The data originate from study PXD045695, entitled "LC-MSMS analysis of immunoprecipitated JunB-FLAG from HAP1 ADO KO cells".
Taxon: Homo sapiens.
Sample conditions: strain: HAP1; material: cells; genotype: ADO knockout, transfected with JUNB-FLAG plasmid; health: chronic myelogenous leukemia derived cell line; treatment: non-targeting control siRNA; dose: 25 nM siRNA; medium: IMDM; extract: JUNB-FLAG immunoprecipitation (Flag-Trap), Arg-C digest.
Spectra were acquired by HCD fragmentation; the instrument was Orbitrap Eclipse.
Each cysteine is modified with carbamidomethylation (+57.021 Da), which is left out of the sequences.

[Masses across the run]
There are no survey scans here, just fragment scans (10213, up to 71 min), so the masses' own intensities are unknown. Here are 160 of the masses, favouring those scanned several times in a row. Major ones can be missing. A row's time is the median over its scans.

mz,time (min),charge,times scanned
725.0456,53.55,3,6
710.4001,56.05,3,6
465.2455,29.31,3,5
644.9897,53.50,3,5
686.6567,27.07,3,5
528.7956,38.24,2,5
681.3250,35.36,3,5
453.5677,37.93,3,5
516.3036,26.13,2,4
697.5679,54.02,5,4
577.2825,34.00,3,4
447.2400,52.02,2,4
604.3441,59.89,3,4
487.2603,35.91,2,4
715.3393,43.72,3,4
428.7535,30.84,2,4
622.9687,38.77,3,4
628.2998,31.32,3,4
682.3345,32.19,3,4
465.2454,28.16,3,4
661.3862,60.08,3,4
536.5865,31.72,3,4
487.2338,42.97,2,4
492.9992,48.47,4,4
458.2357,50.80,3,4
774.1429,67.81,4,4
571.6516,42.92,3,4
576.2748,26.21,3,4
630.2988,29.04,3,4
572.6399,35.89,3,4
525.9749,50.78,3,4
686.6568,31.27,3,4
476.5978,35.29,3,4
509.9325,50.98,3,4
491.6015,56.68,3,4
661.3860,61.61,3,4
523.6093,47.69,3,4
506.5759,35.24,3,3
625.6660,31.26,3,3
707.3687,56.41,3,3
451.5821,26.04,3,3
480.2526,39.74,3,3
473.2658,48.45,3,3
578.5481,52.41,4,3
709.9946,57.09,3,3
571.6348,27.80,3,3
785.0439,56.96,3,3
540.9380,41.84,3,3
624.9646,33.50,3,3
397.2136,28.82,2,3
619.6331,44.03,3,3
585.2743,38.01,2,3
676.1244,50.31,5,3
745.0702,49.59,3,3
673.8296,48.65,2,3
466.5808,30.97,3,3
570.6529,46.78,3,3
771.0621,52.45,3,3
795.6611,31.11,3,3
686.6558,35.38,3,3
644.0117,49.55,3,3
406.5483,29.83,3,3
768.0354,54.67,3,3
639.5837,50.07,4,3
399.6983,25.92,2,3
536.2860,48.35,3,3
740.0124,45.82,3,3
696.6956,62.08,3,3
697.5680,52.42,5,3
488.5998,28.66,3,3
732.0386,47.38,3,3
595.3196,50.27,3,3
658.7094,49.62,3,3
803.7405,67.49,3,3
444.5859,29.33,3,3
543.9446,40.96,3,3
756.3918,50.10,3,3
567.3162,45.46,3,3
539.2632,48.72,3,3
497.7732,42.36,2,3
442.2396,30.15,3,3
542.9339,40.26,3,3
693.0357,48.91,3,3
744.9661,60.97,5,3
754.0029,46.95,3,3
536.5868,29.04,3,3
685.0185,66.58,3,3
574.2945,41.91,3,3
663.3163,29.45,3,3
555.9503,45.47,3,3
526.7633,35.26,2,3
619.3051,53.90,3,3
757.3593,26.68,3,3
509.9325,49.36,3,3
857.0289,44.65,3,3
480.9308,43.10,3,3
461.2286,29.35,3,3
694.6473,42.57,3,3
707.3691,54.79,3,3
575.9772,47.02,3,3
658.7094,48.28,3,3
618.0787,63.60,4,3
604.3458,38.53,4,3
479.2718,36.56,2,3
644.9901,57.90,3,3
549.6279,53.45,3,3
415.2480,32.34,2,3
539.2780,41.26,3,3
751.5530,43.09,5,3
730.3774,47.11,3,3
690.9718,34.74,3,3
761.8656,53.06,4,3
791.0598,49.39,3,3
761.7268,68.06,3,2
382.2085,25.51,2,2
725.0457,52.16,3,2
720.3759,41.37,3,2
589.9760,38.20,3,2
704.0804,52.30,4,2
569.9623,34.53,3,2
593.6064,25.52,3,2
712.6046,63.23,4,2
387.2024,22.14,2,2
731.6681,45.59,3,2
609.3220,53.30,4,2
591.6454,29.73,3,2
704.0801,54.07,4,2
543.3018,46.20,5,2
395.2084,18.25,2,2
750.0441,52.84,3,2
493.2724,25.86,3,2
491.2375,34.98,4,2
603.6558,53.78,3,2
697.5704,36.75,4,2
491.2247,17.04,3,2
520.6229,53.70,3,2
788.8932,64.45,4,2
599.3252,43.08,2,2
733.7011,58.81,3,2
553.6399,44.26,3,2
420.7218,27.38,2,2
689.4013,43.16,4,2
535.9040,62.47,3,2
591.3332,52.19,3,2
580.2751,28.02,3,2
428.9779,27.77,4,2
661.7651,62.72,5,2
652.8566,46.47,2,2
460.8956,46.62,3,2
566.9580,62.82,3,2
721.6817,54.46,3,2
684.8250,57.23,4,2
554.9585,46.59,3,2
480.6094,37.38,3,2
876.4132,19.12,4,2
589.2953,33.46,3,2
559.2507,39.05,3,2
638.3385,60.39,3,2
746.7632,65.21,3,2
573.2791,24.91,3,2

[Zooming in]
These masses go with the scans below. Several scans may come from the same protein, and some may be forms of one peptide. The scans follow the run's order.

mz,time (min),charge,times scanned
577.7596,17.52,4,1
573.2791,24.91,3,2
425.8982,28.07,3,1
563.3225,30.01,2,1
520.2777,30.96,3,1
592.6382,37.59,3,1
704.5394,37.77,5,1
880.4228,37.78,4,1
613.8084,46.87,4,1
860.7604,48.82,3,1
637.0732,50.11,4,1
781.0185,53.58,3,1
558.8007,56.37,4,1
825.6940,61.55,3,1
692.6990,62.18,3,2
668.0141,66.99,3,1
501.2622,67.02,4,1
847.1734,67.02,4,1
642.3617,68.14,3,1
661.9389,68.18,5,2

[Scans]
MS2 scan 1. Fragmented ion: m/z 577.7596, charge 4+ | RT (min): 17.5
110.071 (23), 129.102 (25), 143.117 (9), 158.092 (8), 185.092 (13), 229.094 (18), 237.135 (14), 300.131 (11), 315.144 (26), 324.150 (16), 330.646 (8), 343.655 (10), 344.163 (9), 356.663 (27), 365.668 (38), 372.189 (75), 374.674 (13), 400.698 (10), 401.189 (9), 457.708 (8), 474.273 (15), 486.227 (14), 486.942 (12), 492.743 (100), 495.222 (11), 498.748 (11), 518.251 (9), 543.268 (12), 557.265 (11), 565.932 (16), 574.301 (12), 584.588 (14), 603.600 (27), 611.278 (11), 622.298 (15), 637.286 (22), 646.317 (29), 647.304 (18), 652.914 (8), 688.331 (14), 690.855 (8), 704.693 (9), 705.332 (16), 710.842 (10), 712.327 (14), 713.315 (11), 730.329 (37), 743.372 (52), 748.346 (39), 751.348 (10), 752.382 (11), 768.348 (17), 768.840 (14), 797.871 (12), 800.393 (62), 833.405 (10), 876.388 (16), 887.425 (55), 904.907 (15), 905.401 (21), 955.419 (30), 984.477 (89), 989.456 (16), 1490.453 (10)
Best hit: NNAVTGSEDAHTDYKSSNQNR
How sure: 90%
Not ruled out: none in contention
Peak annotations:
* 110.071 = H immonium
* 158.092 = y1-NH3
* 229.094 = b2
* 300.131 = b3
* 344.163 = y6-H2O 2+
* 498.748 = y8 2+
* 557.265 = b6
* 584.588 = y15 3+
* 603.600 = y16 3+
* 637.286 = y17 3+
* 705.332 = y6
* 710.842 = y12 2+
* 768.348 = y13 2+
* 876.388 = y15 2+
* 904.907 = y16 2+
* 905.401 = y16 2+ isotope
* 955.419 = y17 2+

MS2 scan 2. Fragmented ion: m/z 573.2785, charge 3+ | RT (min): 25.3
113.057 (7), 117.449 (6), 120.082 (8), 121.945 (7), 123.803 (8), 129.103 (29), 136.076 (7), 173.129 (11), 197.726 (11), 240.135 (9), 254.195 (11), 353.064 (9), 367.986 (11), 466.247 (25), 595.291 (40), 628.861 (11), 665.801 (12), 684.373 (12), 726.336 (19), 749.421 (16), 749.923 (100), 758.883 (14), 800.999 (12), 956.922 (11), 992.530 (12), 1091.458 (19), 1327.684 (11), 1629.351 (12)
Best hit: KELQKSDYMEYAGR
How sure: 90%
Not ruled out: none in contention
Peak annotations:
* 136.076 = Y immonium
* 240.135 = b2-H2O
* 466.247 = y4
* 595.291 = y5
* 665.801 = y11-NH3 2+
* 726.336 = y6
* 1091.458 = y9

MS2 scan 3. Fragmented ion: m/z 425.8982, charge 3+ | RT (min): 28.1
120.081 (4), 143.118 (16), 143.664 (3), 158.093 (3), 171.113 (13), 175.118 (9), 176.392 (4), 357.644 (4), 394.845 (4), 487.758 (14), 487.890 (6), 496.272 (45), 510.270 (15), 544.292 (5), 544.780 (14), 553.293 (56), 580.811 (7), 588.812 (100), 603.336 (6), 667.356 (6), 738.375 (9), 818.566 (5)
Best hit: VANPRLDTFSR
How sure: 99%
Not ruled out: none in contention
Peak annotations:
* 120.081 = F immonium
* 143.118 = a2
* 158.093 = y1-NH3
* 171.113 = b2
* 175.118 = y1
* 487.758 = y8-NH3 2+
* 496.272 = y8 2+
* 510.270 = y4
* 544.292 = y9-H2O 2+
* 544.780 = y9-NH3 2+
* 553.293 = y9 2+
* 588.812 = y10 2+
* 738.375 = y6

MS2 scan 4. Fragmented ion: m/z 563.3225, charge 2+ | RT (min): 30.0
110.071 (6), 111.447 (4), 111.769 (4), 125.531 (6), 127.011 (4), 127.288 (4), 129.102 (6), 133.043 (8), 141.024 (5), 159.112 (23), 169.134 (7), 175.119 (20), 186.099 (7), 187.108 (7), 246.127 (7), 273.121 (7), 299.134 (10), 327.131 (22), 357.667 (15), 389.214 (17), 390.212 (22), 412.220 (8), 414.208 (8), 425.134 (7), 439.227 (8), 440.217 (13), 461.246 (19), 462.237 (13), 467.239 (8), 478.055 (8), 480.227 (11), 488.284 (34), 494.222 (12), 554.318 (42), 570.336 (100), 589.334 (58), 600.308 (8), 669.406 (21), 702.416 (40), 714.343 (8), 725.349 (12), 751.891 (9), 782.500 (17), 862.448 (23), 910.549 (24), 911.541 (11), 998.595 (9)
Best hit: QSGALVPAAGVR
How sure: 99%
Not ruled out: none in contention
Peak annotations:
* 175.119 = y1
* 273.121 = b3
* 327.131 = b4-NH3
* 439.227 = b5-H2O
* 440.217 = b5-NH3
* 554.318 = precursor-H2O 2+
* 570.336 = y6
* 669.406 = y7
* 782.500 = y8
* 910.549 = y10

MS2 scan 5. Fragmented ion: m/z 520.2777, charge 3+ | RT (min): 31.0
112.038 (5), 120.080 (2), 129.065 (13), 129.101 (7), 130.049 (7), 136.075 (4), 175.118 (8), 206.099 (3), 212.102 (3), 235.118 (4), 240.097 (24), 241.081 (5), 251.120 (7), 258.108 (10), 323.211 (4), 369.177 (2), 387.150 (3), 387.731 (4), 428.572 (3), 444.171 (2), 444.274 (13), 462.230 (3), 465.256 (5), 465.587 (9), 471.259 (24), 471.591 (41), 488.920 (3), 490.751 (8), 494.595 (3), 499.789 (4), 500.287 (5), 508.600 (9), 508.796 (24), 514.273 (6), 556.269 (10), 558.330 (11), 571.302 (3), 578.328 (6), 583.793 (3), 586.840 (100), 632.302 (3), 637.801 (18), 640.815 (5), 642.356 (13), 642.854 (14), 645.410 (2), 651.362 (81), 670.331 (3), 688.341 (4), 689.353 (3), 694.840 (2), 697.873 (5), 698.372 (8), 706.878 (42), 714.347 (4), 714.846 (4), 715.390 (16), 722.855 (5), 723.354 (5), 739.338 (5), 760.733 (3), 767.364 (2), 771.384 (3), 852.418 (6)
Best hit: [Acetyl]-SQEGVELEKSVRR
How sure: 99%
Not ruled out: none in contention
Peak annotations:
* 130.049 = b1
* 175.118 = y1
* 240.097 = b2-H2O
* 241.081 = b2-NH3
* 258.108 = b2
* 323.211 = y5 2+
* 387.150 = b3
* 387.731 = y6 2+
* 444.171 = b4
* 444.274 = y7 2+
* 499.789 = y8-H2O 2+
* 500.287 = y4-NH3
* 508.796 = y8 2+
* 514.273 = precursor-H2O 3+
* 556.269 = b10-H2O 2+
* 558.330 = y9 2+
* 578.328 = y10-NH3 2+
* 586.840 = y10 2+
* 642.356 = y11-H2O 2+
* 642.854 = y11-H2O 2+ isotope
* 645.410 = y5
* 651.362 = y11 2+
* 706.878 = y12-NH3 2+
* 715.390 = y12 2+

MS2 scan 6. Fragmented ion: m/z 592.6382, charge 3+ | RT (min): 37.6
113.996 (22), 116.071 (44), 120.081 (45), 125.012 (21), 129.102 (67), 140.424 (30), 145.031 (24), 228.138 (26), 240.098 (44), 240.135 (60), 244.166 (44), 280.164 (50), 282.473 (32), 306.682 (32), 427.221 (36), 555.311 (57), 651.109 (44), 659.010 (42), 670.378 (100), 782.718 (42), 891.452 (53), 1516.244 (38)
Best hit: KTLPSGCFNTPSIEKP
How sure: 90%
Not ruled out: none in contention
Peak annotations:
* 116.071 = y1
* 120.081 = F immonium
* 244.166 = y2
* 427.221 = internal-PSIE
* 555.311 = y5-H2O
* 670.378 = y6
* 891.452 = b8

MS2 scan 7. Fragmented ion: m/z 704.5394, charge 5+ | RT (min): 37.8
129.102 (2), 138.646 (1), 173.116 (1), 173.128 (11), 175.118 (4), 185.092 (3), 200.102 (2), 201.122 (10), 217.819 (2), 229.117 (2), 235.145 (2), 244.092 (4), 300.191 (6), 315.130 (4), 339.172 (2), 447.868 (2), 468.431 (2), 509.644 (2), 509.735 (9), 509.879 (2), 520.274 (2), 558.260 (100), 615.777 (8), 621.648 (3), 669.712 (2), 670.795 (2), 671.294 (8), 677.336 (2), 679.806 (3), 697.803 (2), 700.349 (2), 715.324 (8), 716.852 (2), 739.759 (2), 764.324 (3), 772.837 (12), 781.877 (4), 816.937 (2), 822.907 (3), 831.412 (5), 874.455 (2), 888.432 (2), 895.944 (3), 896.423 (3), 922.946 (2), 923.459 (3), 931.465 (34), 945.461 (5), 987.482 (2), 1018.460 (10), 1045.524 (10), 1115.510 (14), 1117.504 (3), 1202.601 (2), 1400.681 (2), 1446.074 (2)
Best hit: SIVYGVKQKDGQELSNDLDAQDPPEDMKQDR
How sure: 90%
Not ruled out: none in contention
Peak annotations:
* 173.128 = a2
* 175.118 = y1
* 200.102 = internal-AQ
* 201.122 = b2
* 229.117 = internal-DL
* 244.092 = internal-QD
* 300.191 = b3
* 315.130 = internal-GQE
* 339.172 = y5 2+
* 509.735 = y8 2+
* 520.274 = b5
* 558.260 = y9 2+
* 615.777 = y10 2+
* 670.795 = y11-H2O 2+
* 671.294 = y11-NH3 2+
* 677.336 = y5
* 679.806 = y11 2+
* 715.324 = y12 2+
* 764.324 = y13-NH3 2+
* 772.837 = y13 2+
* 816.937 = b15 2+
* 922.946 = b17-NH3 2+
* 931.465 = b17 2+
* 1018.460 = y8
* 1045.524 = b19 2+
* 1115.510 = y9
* 1202.601 = b22 2+

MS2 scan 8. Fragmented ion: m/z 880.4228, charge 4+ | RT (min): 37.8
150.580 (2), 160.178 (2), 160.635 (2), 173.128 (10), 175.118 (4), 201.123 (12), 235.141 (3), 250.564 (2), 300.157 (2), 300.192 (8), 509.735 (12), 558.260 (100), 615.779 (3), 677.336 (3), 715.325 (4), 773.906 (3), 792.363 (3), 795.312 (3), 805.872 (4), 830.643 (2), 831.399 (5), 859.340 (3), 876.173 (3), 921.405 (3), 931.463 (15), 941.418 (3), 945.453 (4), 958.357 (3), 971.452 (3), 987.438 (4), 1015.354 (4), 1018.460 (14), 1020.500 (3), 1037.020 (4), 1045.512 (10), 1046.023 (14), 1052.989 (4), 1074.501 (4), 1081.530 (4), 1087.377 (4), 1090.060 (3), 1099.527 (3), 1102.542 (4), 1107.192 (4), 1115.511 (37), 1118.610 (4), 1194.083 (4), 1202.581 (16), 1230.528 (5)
The same neutral mass as scan 7, in a different charge state and at about the same time. Shared peaks include scan 7's y1, y5, y8, y8 2+, y9, y9 2+, y10 2+ and y12 2+.
Best hit: SIVYGVKQKDGQELSNDLDAQDPPEDMKQDR
How sure: 90%
Not ruled out: none in contention
Peak annotations:
* 173.128 = a2
* 175.118 = y1
* 201.123 = b2
* 300.157 = internal-LDA
* 300.192 = b3
* 509.735 = y8 2+
* 558.260 = y9 2+
* 615.779 = y10 2+
* 677.336 = y5
* 715.325 = y12 2+
* 792.363 = y6
* 876.173 = precursor-NH3 4+
* 921.405 = y7
* 931.463 = b17 2+
* 987.438 = y17 2+
* 1018.460 = y8
* 1037.020 = b19-NH3 2+
* 1045.512 = b19 2+
* 1115.511 = y9
* 1118.610 = b10
* 1194.083 = b22-NH3 2+
* 1202.581 = b22 2+
* 1230.528 = y10

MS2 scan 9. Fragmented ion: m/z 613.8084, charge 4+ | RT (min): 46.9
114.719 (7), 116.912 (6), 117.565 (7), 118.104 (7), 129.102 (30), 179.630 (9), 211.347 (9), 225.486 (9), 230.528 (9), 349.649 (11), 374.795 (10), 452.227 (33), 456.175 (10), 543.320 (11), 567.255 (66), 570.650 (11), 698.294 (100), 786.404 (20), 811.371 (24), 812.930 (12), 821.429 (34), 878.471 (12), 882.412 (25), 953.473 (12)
Best hit: KVSDLENEAKKQEAAIMDYNR
How sure: 90%
Not ruled out: none in contention
Peak annotations:
* 349.649 = y5 2+
* 452.227 = y3
* 543.320 = b5
* 567.255 = y4
* 698.294 = y5
* 786.404 = b7
* 811.371 = y6
* 821.429 = b15 2+
* 882.412 = y7

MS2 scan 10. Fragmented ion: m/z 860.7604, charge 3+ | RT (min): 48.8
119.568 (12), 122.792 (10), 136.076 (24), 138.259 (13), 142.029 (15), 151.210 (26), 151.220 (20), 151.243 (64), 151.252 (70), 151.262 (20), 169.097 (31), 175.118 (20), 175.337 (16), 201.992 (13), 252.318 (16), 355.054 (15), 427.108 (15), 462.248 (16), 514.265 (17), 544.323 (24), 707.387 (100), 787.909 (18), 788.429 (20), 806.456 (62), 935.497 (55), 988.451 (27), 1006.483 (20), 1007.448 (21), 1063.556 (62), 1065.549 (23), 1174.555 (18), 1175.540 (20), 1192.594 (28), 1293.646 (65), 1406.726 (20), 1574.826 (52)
Best hit: NAKEAGGNYTPALTEQEVYAQVAR
How sure: 90%
Not ruled out: none in contention
Peak annotations:
* 136.076 = Y immonium
* 169.097 = internal-PA
* 175.118 = y1
* 514.265 = b5
* 544.323 = y5
* 707.387 = y6
* 787.909 = y14 2+
* 806.456 = y7
* 935.497 = y8
* 988.451 = b10-H2O
* 1063.556 = y9
* 1174.555 = b12
* 1192.594 = y10
* 1293.646 = y11
* 1406.726 = y12
* 1574.826 = y14

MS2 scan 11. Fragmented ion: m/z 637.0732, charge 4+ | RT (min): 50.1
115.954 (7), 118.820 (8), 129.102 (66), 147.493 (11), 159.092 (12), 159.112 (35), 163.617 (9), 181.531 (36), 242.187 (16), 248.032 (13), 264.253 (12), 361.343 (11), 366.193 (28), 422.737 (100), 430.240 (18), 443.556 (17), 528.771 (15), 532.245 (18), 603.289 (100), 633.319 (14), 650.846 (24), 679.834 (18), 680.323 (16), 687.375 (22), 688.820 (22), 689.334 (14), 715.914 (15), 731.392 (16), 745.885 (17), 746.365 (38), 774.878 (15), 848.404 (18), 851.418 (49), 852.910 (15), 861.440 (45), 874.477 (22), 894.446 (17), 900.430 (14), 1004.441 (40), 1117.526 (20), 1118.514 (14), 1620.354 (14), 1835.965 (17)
Best hit: RISEMEEELKMLPDLKADNQR
How sure: 99%
Not ruled out: none in contention
Peak annotations:
* 242.187 = internal-LK
* 366.193 = y6 2+
* 422.737 = y7 2+
* 528.771 = y9 2+
* 532.245 = y4
* 603.289 = y5
* 650.846 = y11 2+
* 679.834 = b11-H2O 2+
* 680.323 = b11-NH3 2+
* 688.820 = b11 2+
* 731.392 = y6
* 746.365 = b6
* 851.418 = b14 2+
* 1004.441 = b8
* 1117.526 = b9

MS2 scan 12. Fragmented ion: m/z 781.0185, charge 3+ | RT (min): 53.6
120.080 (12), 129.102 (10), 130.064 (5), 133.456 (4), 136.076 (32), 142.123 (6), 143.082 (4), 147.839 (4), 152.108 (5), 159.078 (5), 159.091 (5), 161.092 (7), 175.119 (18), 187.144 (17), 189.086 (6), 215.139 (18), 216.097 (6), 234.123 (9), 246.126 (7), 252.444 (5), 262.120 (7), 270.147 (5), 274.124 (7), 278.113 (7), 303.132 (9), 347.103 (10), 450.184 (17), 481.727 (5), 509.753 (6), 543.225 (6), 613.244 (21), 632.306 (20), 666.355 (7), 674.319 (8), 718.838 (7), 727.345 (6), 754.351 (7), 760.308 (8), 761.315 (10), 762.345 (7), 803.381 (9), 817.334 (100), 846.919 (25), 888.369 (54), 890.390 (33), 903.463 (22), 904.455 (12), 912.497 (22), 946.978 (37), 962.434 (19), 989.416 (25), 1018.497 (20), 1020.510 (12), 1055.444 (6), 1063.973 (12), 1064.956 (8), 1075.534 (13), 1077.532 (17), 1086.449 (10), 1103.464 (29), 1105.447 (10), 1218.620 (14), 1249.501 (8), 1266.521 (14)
Best hit: LTGECLKCIYNTAGFYCDR
How sure: 99%
Not ruled out: none in contention
Peak annotations:
* 120.080 = F immonium
* 136.076 = Y immonium
* 159.078 = internal-TG
* 175.119 = y1
* 187.144 = a2
* 215.139 = b2
* 216.097 = internal-NT
* 246.126 = internal-CL-CO
* 274.124 = internal-CL
* 278.113 = internal-YN
* 347.103 = internal-GEC
* 481.727 = b8 2+
* 543.225 = b5-H2O
* 613.244 = y4
* 674.319 = b6
* 718.838 = b12-NH3 2+
* 727.345 = b12 2+
* 754.351 = b13-NH3 2+
* 760.308 = y5
* 761.315 = y12-H2O 2+
* 817.334 = y6
* 888.369 = y7
* 962.434 = b8
* 989.416 = y8
* 1055.444 = y17-NH3 2+
* 1063.973 = y17 2+
* 1075.534 = b9
* 1103.464 = y9
* 1249.501 = y10-NH3
* 1266.521 = y10

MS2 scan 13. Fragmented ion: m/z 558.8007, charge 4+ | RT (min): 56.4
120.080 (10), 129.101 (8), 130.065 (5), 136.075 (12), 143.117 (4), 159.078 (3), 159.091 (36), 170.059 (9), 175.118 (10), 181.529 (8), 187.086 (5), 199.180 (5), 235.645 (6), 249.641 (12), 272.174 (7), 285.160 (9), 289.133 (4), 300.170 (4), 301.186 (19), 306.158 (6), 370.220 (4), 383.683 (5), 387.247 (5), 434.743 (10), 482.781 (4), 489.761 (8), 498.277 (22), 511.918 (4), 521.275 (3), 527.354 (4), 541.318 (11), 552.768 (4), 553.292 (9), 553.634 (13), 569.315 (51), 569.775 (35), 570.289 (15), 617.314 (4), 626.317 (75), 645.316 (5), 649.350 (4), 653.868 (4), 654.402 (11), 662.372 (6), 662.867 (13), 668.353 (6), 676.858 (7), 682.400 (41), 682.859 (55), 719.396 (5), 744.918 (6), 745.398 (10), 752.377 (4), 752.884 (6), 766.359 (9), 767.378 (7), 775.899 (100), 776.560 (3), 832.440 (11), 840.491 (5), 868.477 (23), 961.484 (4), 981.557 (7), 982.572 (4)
Best hit: RVNQAIWLLCTGAREAAFR
How sure: 99%
Not ruled out: none in contention
Peak annotations:
* 120.080 = b2-NH3 2+
* 159.078 = internal-TG
* 159.091 = W immonium
* 175.118 = y1
* 249.641 = b4 2+
* 272.174 = internal-IW-CO
* 285.160 = b5 2+
* 300.170 = internal-IW
* 370.220 = b3
* 434.743 = b7 2+
* 489.761 = y9 2+
* 498.277 = b4
* 541.318 = a5
* 569.315 = b5
* 569.775 = y10 2+
* 617.314 = y11-H2O 2+
* 626.317 = y11 2+
* 654.402 = a6
* 682.400 = b6
* 682.859 = y12 2+
* 767.378 = y13-NH3 2+
* 775.899 = y13 2+
* 832.440 = y14 2+
* 868.477 = b7
* 961.484 = y9-NH3
* 981.557 = b8

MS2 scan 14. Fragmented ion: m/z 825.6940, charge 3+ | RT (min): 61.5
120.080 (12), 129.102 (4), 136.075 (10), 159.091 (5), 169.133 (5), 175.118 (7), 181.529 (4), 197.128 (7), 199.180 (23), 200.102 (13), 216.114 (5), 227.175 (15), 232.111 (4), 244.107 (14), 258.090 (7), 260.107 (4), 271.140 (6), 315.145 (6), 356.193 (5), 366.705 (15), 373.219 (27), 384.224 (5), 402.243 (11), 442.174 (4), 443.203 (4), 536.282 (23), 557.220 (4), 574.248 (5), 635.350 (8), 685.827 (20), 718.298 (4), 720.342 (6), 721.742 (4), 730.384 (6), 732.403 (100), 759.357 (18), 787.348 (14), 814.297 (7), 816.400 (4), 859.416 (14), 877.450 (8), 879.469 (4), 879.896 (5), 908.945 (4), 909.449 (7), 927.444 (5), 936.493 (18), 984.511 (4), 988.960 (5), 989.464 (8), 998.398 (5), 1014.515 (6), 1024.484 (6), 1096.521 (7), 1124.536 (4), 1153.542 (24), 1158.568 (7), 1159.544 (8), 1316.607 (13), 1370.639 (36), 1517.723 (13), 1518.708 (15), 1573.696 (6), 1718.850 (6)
Best hit: GWAQMGSPSPCYGCGFPVYPTR
How sure: 99%
Not ruled out: none in contention
Peak annotations:
* 120.080 = F immonium
* 136.075 = Y immonium
* 159.091 = W immonium
* 169.133 = internal-PV-CO
* 175.118 = y1
* 197.128 = internal-PV
* 200.102 = internal-AQ
* 216.114 = a2
* 232.111 = internal-QM-CO
* 244.107 = b2
* 258.090 = internal-PC
* 260.107 = internal-QM
* 315.145 = b3
* 356.193 = y3-NH3
* 366.705 = y6 2+
* 373.219 = y3
* 442.174 = internal-PSPC
* 443.203 = b4
* 536.282 = y4
* 557.220 = b5-NH3
* 574.248 = b5
* 635.350 = y5
* 718.298 = b7
* 732.403 = y6
* 787.348 = y13 2+
* 879.469 = y7
* 936.493 = y8
* 1096.521 = y9
* 1153.542 = y10
* 1316.607 = y11
* 1573.696 = y13

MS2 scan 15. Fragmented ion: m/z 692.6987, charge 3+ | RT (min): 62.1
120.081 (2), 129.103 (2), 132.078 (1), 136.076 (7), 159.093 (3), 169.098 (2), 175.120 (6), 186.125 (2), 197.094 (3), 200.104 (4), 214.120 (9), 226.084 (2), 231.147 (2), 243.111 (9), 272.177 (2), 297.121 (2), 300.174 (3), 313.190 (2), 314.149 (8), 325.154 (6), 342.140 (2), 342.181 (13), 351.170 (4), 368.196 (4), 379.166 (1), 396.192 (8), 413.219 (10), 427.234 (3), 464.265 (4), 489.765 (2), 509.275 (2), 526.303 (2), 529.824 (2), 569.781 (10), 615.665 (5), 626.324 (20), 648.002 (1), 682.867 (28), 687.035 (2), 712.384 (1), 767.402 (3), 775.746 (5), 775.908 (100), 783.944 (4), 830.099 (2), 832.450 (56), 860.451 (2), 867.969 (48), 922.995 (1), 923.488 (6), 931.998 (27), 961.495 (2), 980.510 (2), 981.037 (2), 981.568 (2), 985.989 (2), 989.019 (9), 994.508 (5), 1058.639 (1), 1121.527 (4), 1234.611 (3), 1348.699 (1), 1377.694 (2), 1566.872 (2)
Compared with scan 13, this peptide measures about 156.10 Da lighter. Shared peaks include that scan's y1, y9 2+, y10 2+, y11 2+, y12 2+, y13 2+ and y14 2+. Shifted by that mass: that scan's b3 to 214.120 (b2 here), b4 to 342.181 (b3 here), b5 to 413.219 (b4 here), b6 to 526.303 (b5 here), b7 to 712.384 (b6 here).
Best hit: VNQAIWLLCTGAREAAFR
How sure: 99%
Not ruled out: none in contention
Peak annotations:
* 120.081 = F immonium
* 159.093 = W immonium
* 175.120 = y1
* 186.125 = a2
* 197.094 = b2-NH3
* 200.104 = internal-QA
* 214.120 = b2
* 243.111 = internal-NQ
* 272.177 = internal-IW-CO
* 300.174 = internal-IW
* 313.190 = internal-QAI
* 314.149 = internal-NQA
* 325.154 = b3-NH3
* 342.181 = b3
* 396.192 = b4-NH3
* 413.219 = b4
* 427.234 = internal-NQAI
* 464.265 = y4
* 489.765 = y9 2+
* 509.275 = b5-NH3
* 526.303 = b5
* 569.781 = y10 2+
* 626.324 = y11 2+
* 682.867 = y12 2+
* 687.035 = precursor-NH3 3+
* 712.384 = b6
* 775.908 = y13 2+
* 832.450 = y14 2+
* 860.451 = y8-NH3
* 867.969 = y15 2+
* 922.995 = y16-H2O 2+
* 923.488 = y16-NH3 2+
* 931.998 = y16 2+
* 961.495 = y9-NH3
* 980.510 = y17-NH3 2+
* 989.019 = y17 2+
* 1121.527 = y10-NH3
* 1234.611 = y11-NH3

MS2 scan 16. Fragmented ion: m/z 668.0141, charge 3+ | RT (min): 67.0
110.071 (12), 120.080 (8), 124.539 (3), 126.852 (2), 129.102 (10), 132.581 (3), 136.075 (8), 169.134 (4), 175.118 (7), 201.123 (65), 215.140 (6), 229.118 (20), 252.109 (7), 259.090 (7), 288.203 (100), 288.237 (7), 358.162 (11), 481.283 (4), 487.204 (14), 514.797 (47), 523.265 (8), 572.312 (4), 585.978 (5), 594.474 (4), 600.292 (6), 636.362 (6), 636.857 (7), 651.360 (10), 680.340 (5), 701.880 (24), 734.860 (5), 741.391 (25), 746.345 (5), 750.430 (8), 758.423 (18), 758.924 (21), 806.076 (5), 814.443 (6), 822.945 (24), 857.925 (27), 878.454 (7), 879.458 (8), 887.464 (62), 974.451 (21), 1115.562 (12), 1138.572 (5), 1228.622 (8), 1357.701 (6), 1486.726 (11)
Best hit: DIEEIMKDIRNLEDIR
How sure: 99%
Not ruled out: none in contention
Peak annotations:
* 175.118 = y1
* 201.123 = a2
* 229.118 = b2
* 288.203 = y2
* 358.162 = b3
* 487.204 = b4
* 514.797 = y8 2+
* 572.312 = y9 2+
* 600.292 = b5
* 636.362 = y10 2+
* 701.880 = y11 2+
* 741.391 = y6-H2O
* 758.423 = y12 2+
* 758.924 = y12 2+ isotope
* 814.443 = y13-NH3 2+
* 822.945 = y13 2+
* 857.925 = b14 2+
* 878.454 = y14-H2O 2+
* 887.464 = y14 2+
* 974.451 = b8
* 1357.701 = b11

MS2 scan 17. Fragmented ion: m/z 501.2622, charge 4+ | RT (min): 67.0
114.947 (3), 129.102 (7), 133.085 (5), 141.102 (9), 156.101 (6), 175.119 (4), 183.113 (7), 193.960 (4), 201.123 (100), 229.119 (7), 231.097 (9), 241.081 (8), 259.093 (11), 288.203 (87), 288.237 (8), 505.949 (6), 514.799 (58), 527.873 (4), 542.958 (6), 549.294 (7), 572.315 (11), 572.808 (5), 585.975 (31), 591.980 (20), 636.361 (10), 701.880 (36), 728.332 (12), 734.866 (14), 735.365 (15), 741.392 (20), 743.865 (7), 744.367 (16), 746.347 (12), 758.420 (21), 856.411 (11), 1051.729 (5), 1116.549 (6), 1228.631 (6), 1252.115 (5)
The same neutral mass as scan 16, at another charge and at about the same time. Recurring here: scan 16's b2, y1, y2, y8 2+, y9 2+, y10 2+, y11 2+ and y12 2+.
Best hit: DIEEIMKDIRNLEDIR
How sure: 99%
Not ruled out: none in contention
Peak annotations:
* 175.119 = y1
* 201.123 = a2
* 229.119 = b2
* 231.097 = internal-EE-CO
* 241.081 = internal-EE-H2O
* 259.093 = internal-EE
* 288.203 = y2
* 505.949 = y12 3+
* 514.799 = y8 2+
* 572.315 = y9 2+
* 591.980 = y14 3+
* 636.361 = y10 2+
* 701.880 = y11 2+
* 741.392 = y6-H2O
* 758.420 = y12 2+

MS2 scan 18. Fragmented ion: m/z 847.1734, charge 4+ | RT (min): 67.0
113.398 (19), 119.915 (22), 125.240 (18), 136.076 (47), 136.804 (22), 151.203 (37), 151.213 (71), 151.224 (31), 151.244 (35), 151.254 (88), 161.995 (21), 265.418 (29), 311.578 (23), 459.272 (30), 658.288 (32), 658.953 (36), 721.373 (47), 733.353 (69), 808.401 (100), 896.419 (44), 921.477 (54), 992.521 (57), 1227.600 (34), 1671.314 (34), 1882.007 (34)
Best hit: LNTFGDEVFNDPKVLKSYYYAISDFAVGGR
How sure: 60%
Not ruled out: none in contention
Peak annotations:
* 136.076 = Y immonium
* 459.272 = y5
* 721.373 = y7
* 808.401 = y8
* 921.477 = y9
* 992.521 = y10

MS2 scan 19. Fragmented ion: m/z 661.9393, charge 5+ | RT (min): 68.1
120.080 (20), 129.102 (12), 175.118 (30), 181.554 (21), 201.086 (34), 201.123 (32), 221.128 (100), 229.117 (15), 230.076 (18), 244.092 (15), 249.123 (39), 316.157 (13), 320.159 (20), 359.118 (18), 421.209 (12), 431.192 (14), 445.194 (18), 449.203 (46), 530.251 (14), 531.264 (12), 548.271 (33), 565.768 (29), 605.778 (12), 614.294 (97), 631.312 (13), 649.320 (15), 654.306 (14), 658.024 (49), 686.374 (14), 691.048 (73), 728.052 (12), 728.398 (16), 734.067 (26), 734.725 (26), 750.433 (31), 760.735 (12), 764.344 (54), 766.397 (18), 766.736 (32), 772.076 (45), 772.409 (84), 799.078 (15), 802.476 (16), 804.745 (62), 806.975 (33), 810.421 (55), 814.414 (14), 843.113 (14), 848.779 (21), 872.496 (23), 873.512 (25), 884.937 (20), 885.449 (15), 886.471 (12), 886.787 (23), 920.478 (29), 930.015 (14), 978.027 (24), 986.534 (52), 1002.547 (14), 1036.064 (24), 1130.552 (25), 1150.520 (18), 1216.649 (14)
Best hit: TFAEVTDLDNEVNNMLKQLQEAEKELKR
How sure: 99%
Not ruled out: none in contention
Peak annotations:
* 120.080 = F immonium
* 175.118 = y1
* 201.086 = internal-AE
* 201.123 = internal-VT
* 221.128 = a2
* 229.117 = internal-EV
* 230.076 = internal-DN
* 244.092 = internal-NE
* 249.123 = b2
* 320.159 = b3
* 359.118 = internal-DNE
* 421.209 = a4
* 431.192 = b4-H2O
* 445.194 = internal-EVTD
* 449.203 = b4
* 530.251 = b5-H2O
* 548.271 = b5
* 631.312 = b6-H2O
* 649.320 = b6
* 658.024 = y16 3+
* 686.374 = y11 2+
* 691.048 = y17 3+
* 734.067 = y18 3+
* 750.433 = y12 2+
* 764.344 = b7
* 772.076 = y19 3+
* 772.409 = y19 3+ isotope
* 802.476 = y6
* 806.975 = y13 2+
* 810.421 = y20 3+
* 872.496 = y14 2+
* 873.512 = y7
* 886.471 = y22 3+
* 978.027 = y16-NH3 2+
* 986.534 = y16 2+
* 1002.547 = y8
* 1036.064 = y17 2+

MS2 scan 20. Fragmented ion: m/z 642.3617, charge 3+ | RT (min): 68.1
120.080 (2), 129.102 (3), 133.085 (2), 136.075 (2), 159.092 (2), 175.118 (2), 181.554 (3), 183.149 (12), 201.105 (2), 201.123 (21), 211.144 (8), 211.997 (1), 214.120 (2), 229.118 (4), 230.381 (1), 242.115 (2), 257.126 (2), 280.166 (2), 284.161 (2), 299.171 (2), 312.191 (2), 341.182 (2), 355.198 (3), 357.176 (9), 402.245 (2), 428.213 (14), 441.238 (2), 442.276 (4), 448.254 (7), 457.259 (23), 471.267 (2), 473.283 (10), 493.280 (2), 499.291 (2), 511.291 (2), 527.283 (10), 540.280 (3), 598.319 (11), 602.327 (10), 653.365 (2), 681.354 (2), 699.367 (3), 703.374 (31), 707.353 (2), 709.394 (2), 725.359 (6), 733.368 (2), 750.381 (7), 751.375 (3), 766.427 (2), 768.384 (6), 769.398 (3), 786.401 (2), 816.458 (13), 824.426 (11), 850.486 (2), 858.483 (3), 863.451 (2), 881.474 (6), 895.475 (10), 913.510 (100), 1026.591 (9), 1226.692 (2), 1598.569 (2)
Best hit: DIQAVATSLLPLTEANLR
How sure: 99%
Not ruled out: none in contention
Peak annotations:
* 175.118 = y1
* 183.149 = internal-LP-CO
* 201.123 = a2
* 211.144 = internal-LP
* 229.118 = b2
* 299.171 = internal-QAV
* 312.191 = internal-PLT
* 357.176 = b3
* 402.245 = y3
* 428.213 = b4
* 448.254 = y8-H2O 2+
* 457.259 = y8 2+
* 473.283 = y4
* 499.291 = a5
* 527.283 = b5
* 598.319 = b6
* 602.327 = y5
* 681.354 = b7-H2O
* 699.367 = b7
* 703.374 = y6
* 768.384 = b8-H2O
* 786.401 = b8
* 816.458 = y7
* 881.474 = b9-H2O
* 913.510 = y8
* 1026.591 = y9

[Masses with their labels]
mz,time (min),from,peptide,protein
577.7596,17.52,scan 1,NNAVTGSEDAHTDYKSSNQNR,ALG13
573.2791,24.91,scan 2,KELQKSDYMEYAGR,ALG13
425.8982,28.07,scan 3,VANPRLDTFSR,POLR1C
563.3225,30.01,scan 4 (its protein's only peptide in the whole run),QSGALVPAAGVR,PTPRU (rests on one peptide)
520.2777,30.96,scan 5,[Acetyl]-SQEGVELEKSVRR,SHFL
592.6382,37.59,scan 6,KTLPSGCFNTPSIEKP,LAMC1
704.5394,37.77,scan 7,SIVYGVKQKDGQELSNDLDAQDPPEDMKQDR,SHFL
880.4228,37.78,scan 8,SIVYGVKQKDGQELSNDLDAQDPPEDMKQDR,SHFL
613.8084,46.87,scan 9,KVSDLENEAKKQEAAIMDYNR,LAMC1
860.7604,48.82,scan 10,NAKEAGGNYTPALTEQEVYAQVAR,SIN3A
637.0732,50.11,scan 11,RISEMEEELKMLPDLKADNQR,PPP1R12A
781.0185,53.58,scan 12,LTGECLKCIYNTAGFYCDR,LAMC1
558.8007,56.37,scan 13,RVNQAIWLLCTGAREAAFR,RPS5
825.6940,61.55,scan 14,GWAQMGSPSPCYGCGFPVYPTR,SHFL
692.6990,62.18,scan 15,VNQAIWLLCTGAREAAFR,RPS5
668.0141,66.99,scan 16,DIEEIMKDIRNLEDIR,LAMC1
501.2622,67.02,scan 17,DIEEIMKDIRNLEDIR,LAMC1
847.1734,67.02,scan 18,LNTFGDEVFNDPKVLKSYYYAISDFAVGGR (uncertain),"LAMC1, if the peptide is right"
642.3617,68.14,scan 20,DIQAVATSLLPLTEANLR,SHFL
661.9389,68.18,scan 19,TFAEVTDLDNEVNNMLKQLQEAEKELKR,LAMC1

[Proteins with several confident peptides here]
- Scans 1 and 2: 2 peptides of UDP-N-acetylglucosamine transferase subunit ALG13 (ALG13, Q9NP73). These scans cover residues 397-417 and 478-491 of its 1137 residues.
- Scans 5, 7, 8, 14 and 20: 4 peptides of Shiftless antiviral inhibitor of ribosomal frameshifting protein (SHFL, Q9NUL5). These scans cover residues 2-14, 45-93 and 164-185 of its 291 residues.
- Scans 6, 9, 12, 16, 17 and 19: 5 peptides of Laminin subunit gamma-1 (LAMC1, P11047). These scans cover residues 845-863, 1450-1477 and 1557-1609 of its 1609 residues. Scan 18 may belong here too.
- Scans 13 and 15: 2 peptides of Small ribosomal subunit protein uS7 (RPS5, P46782). These scans cover residues 146-164 of its 204 residues.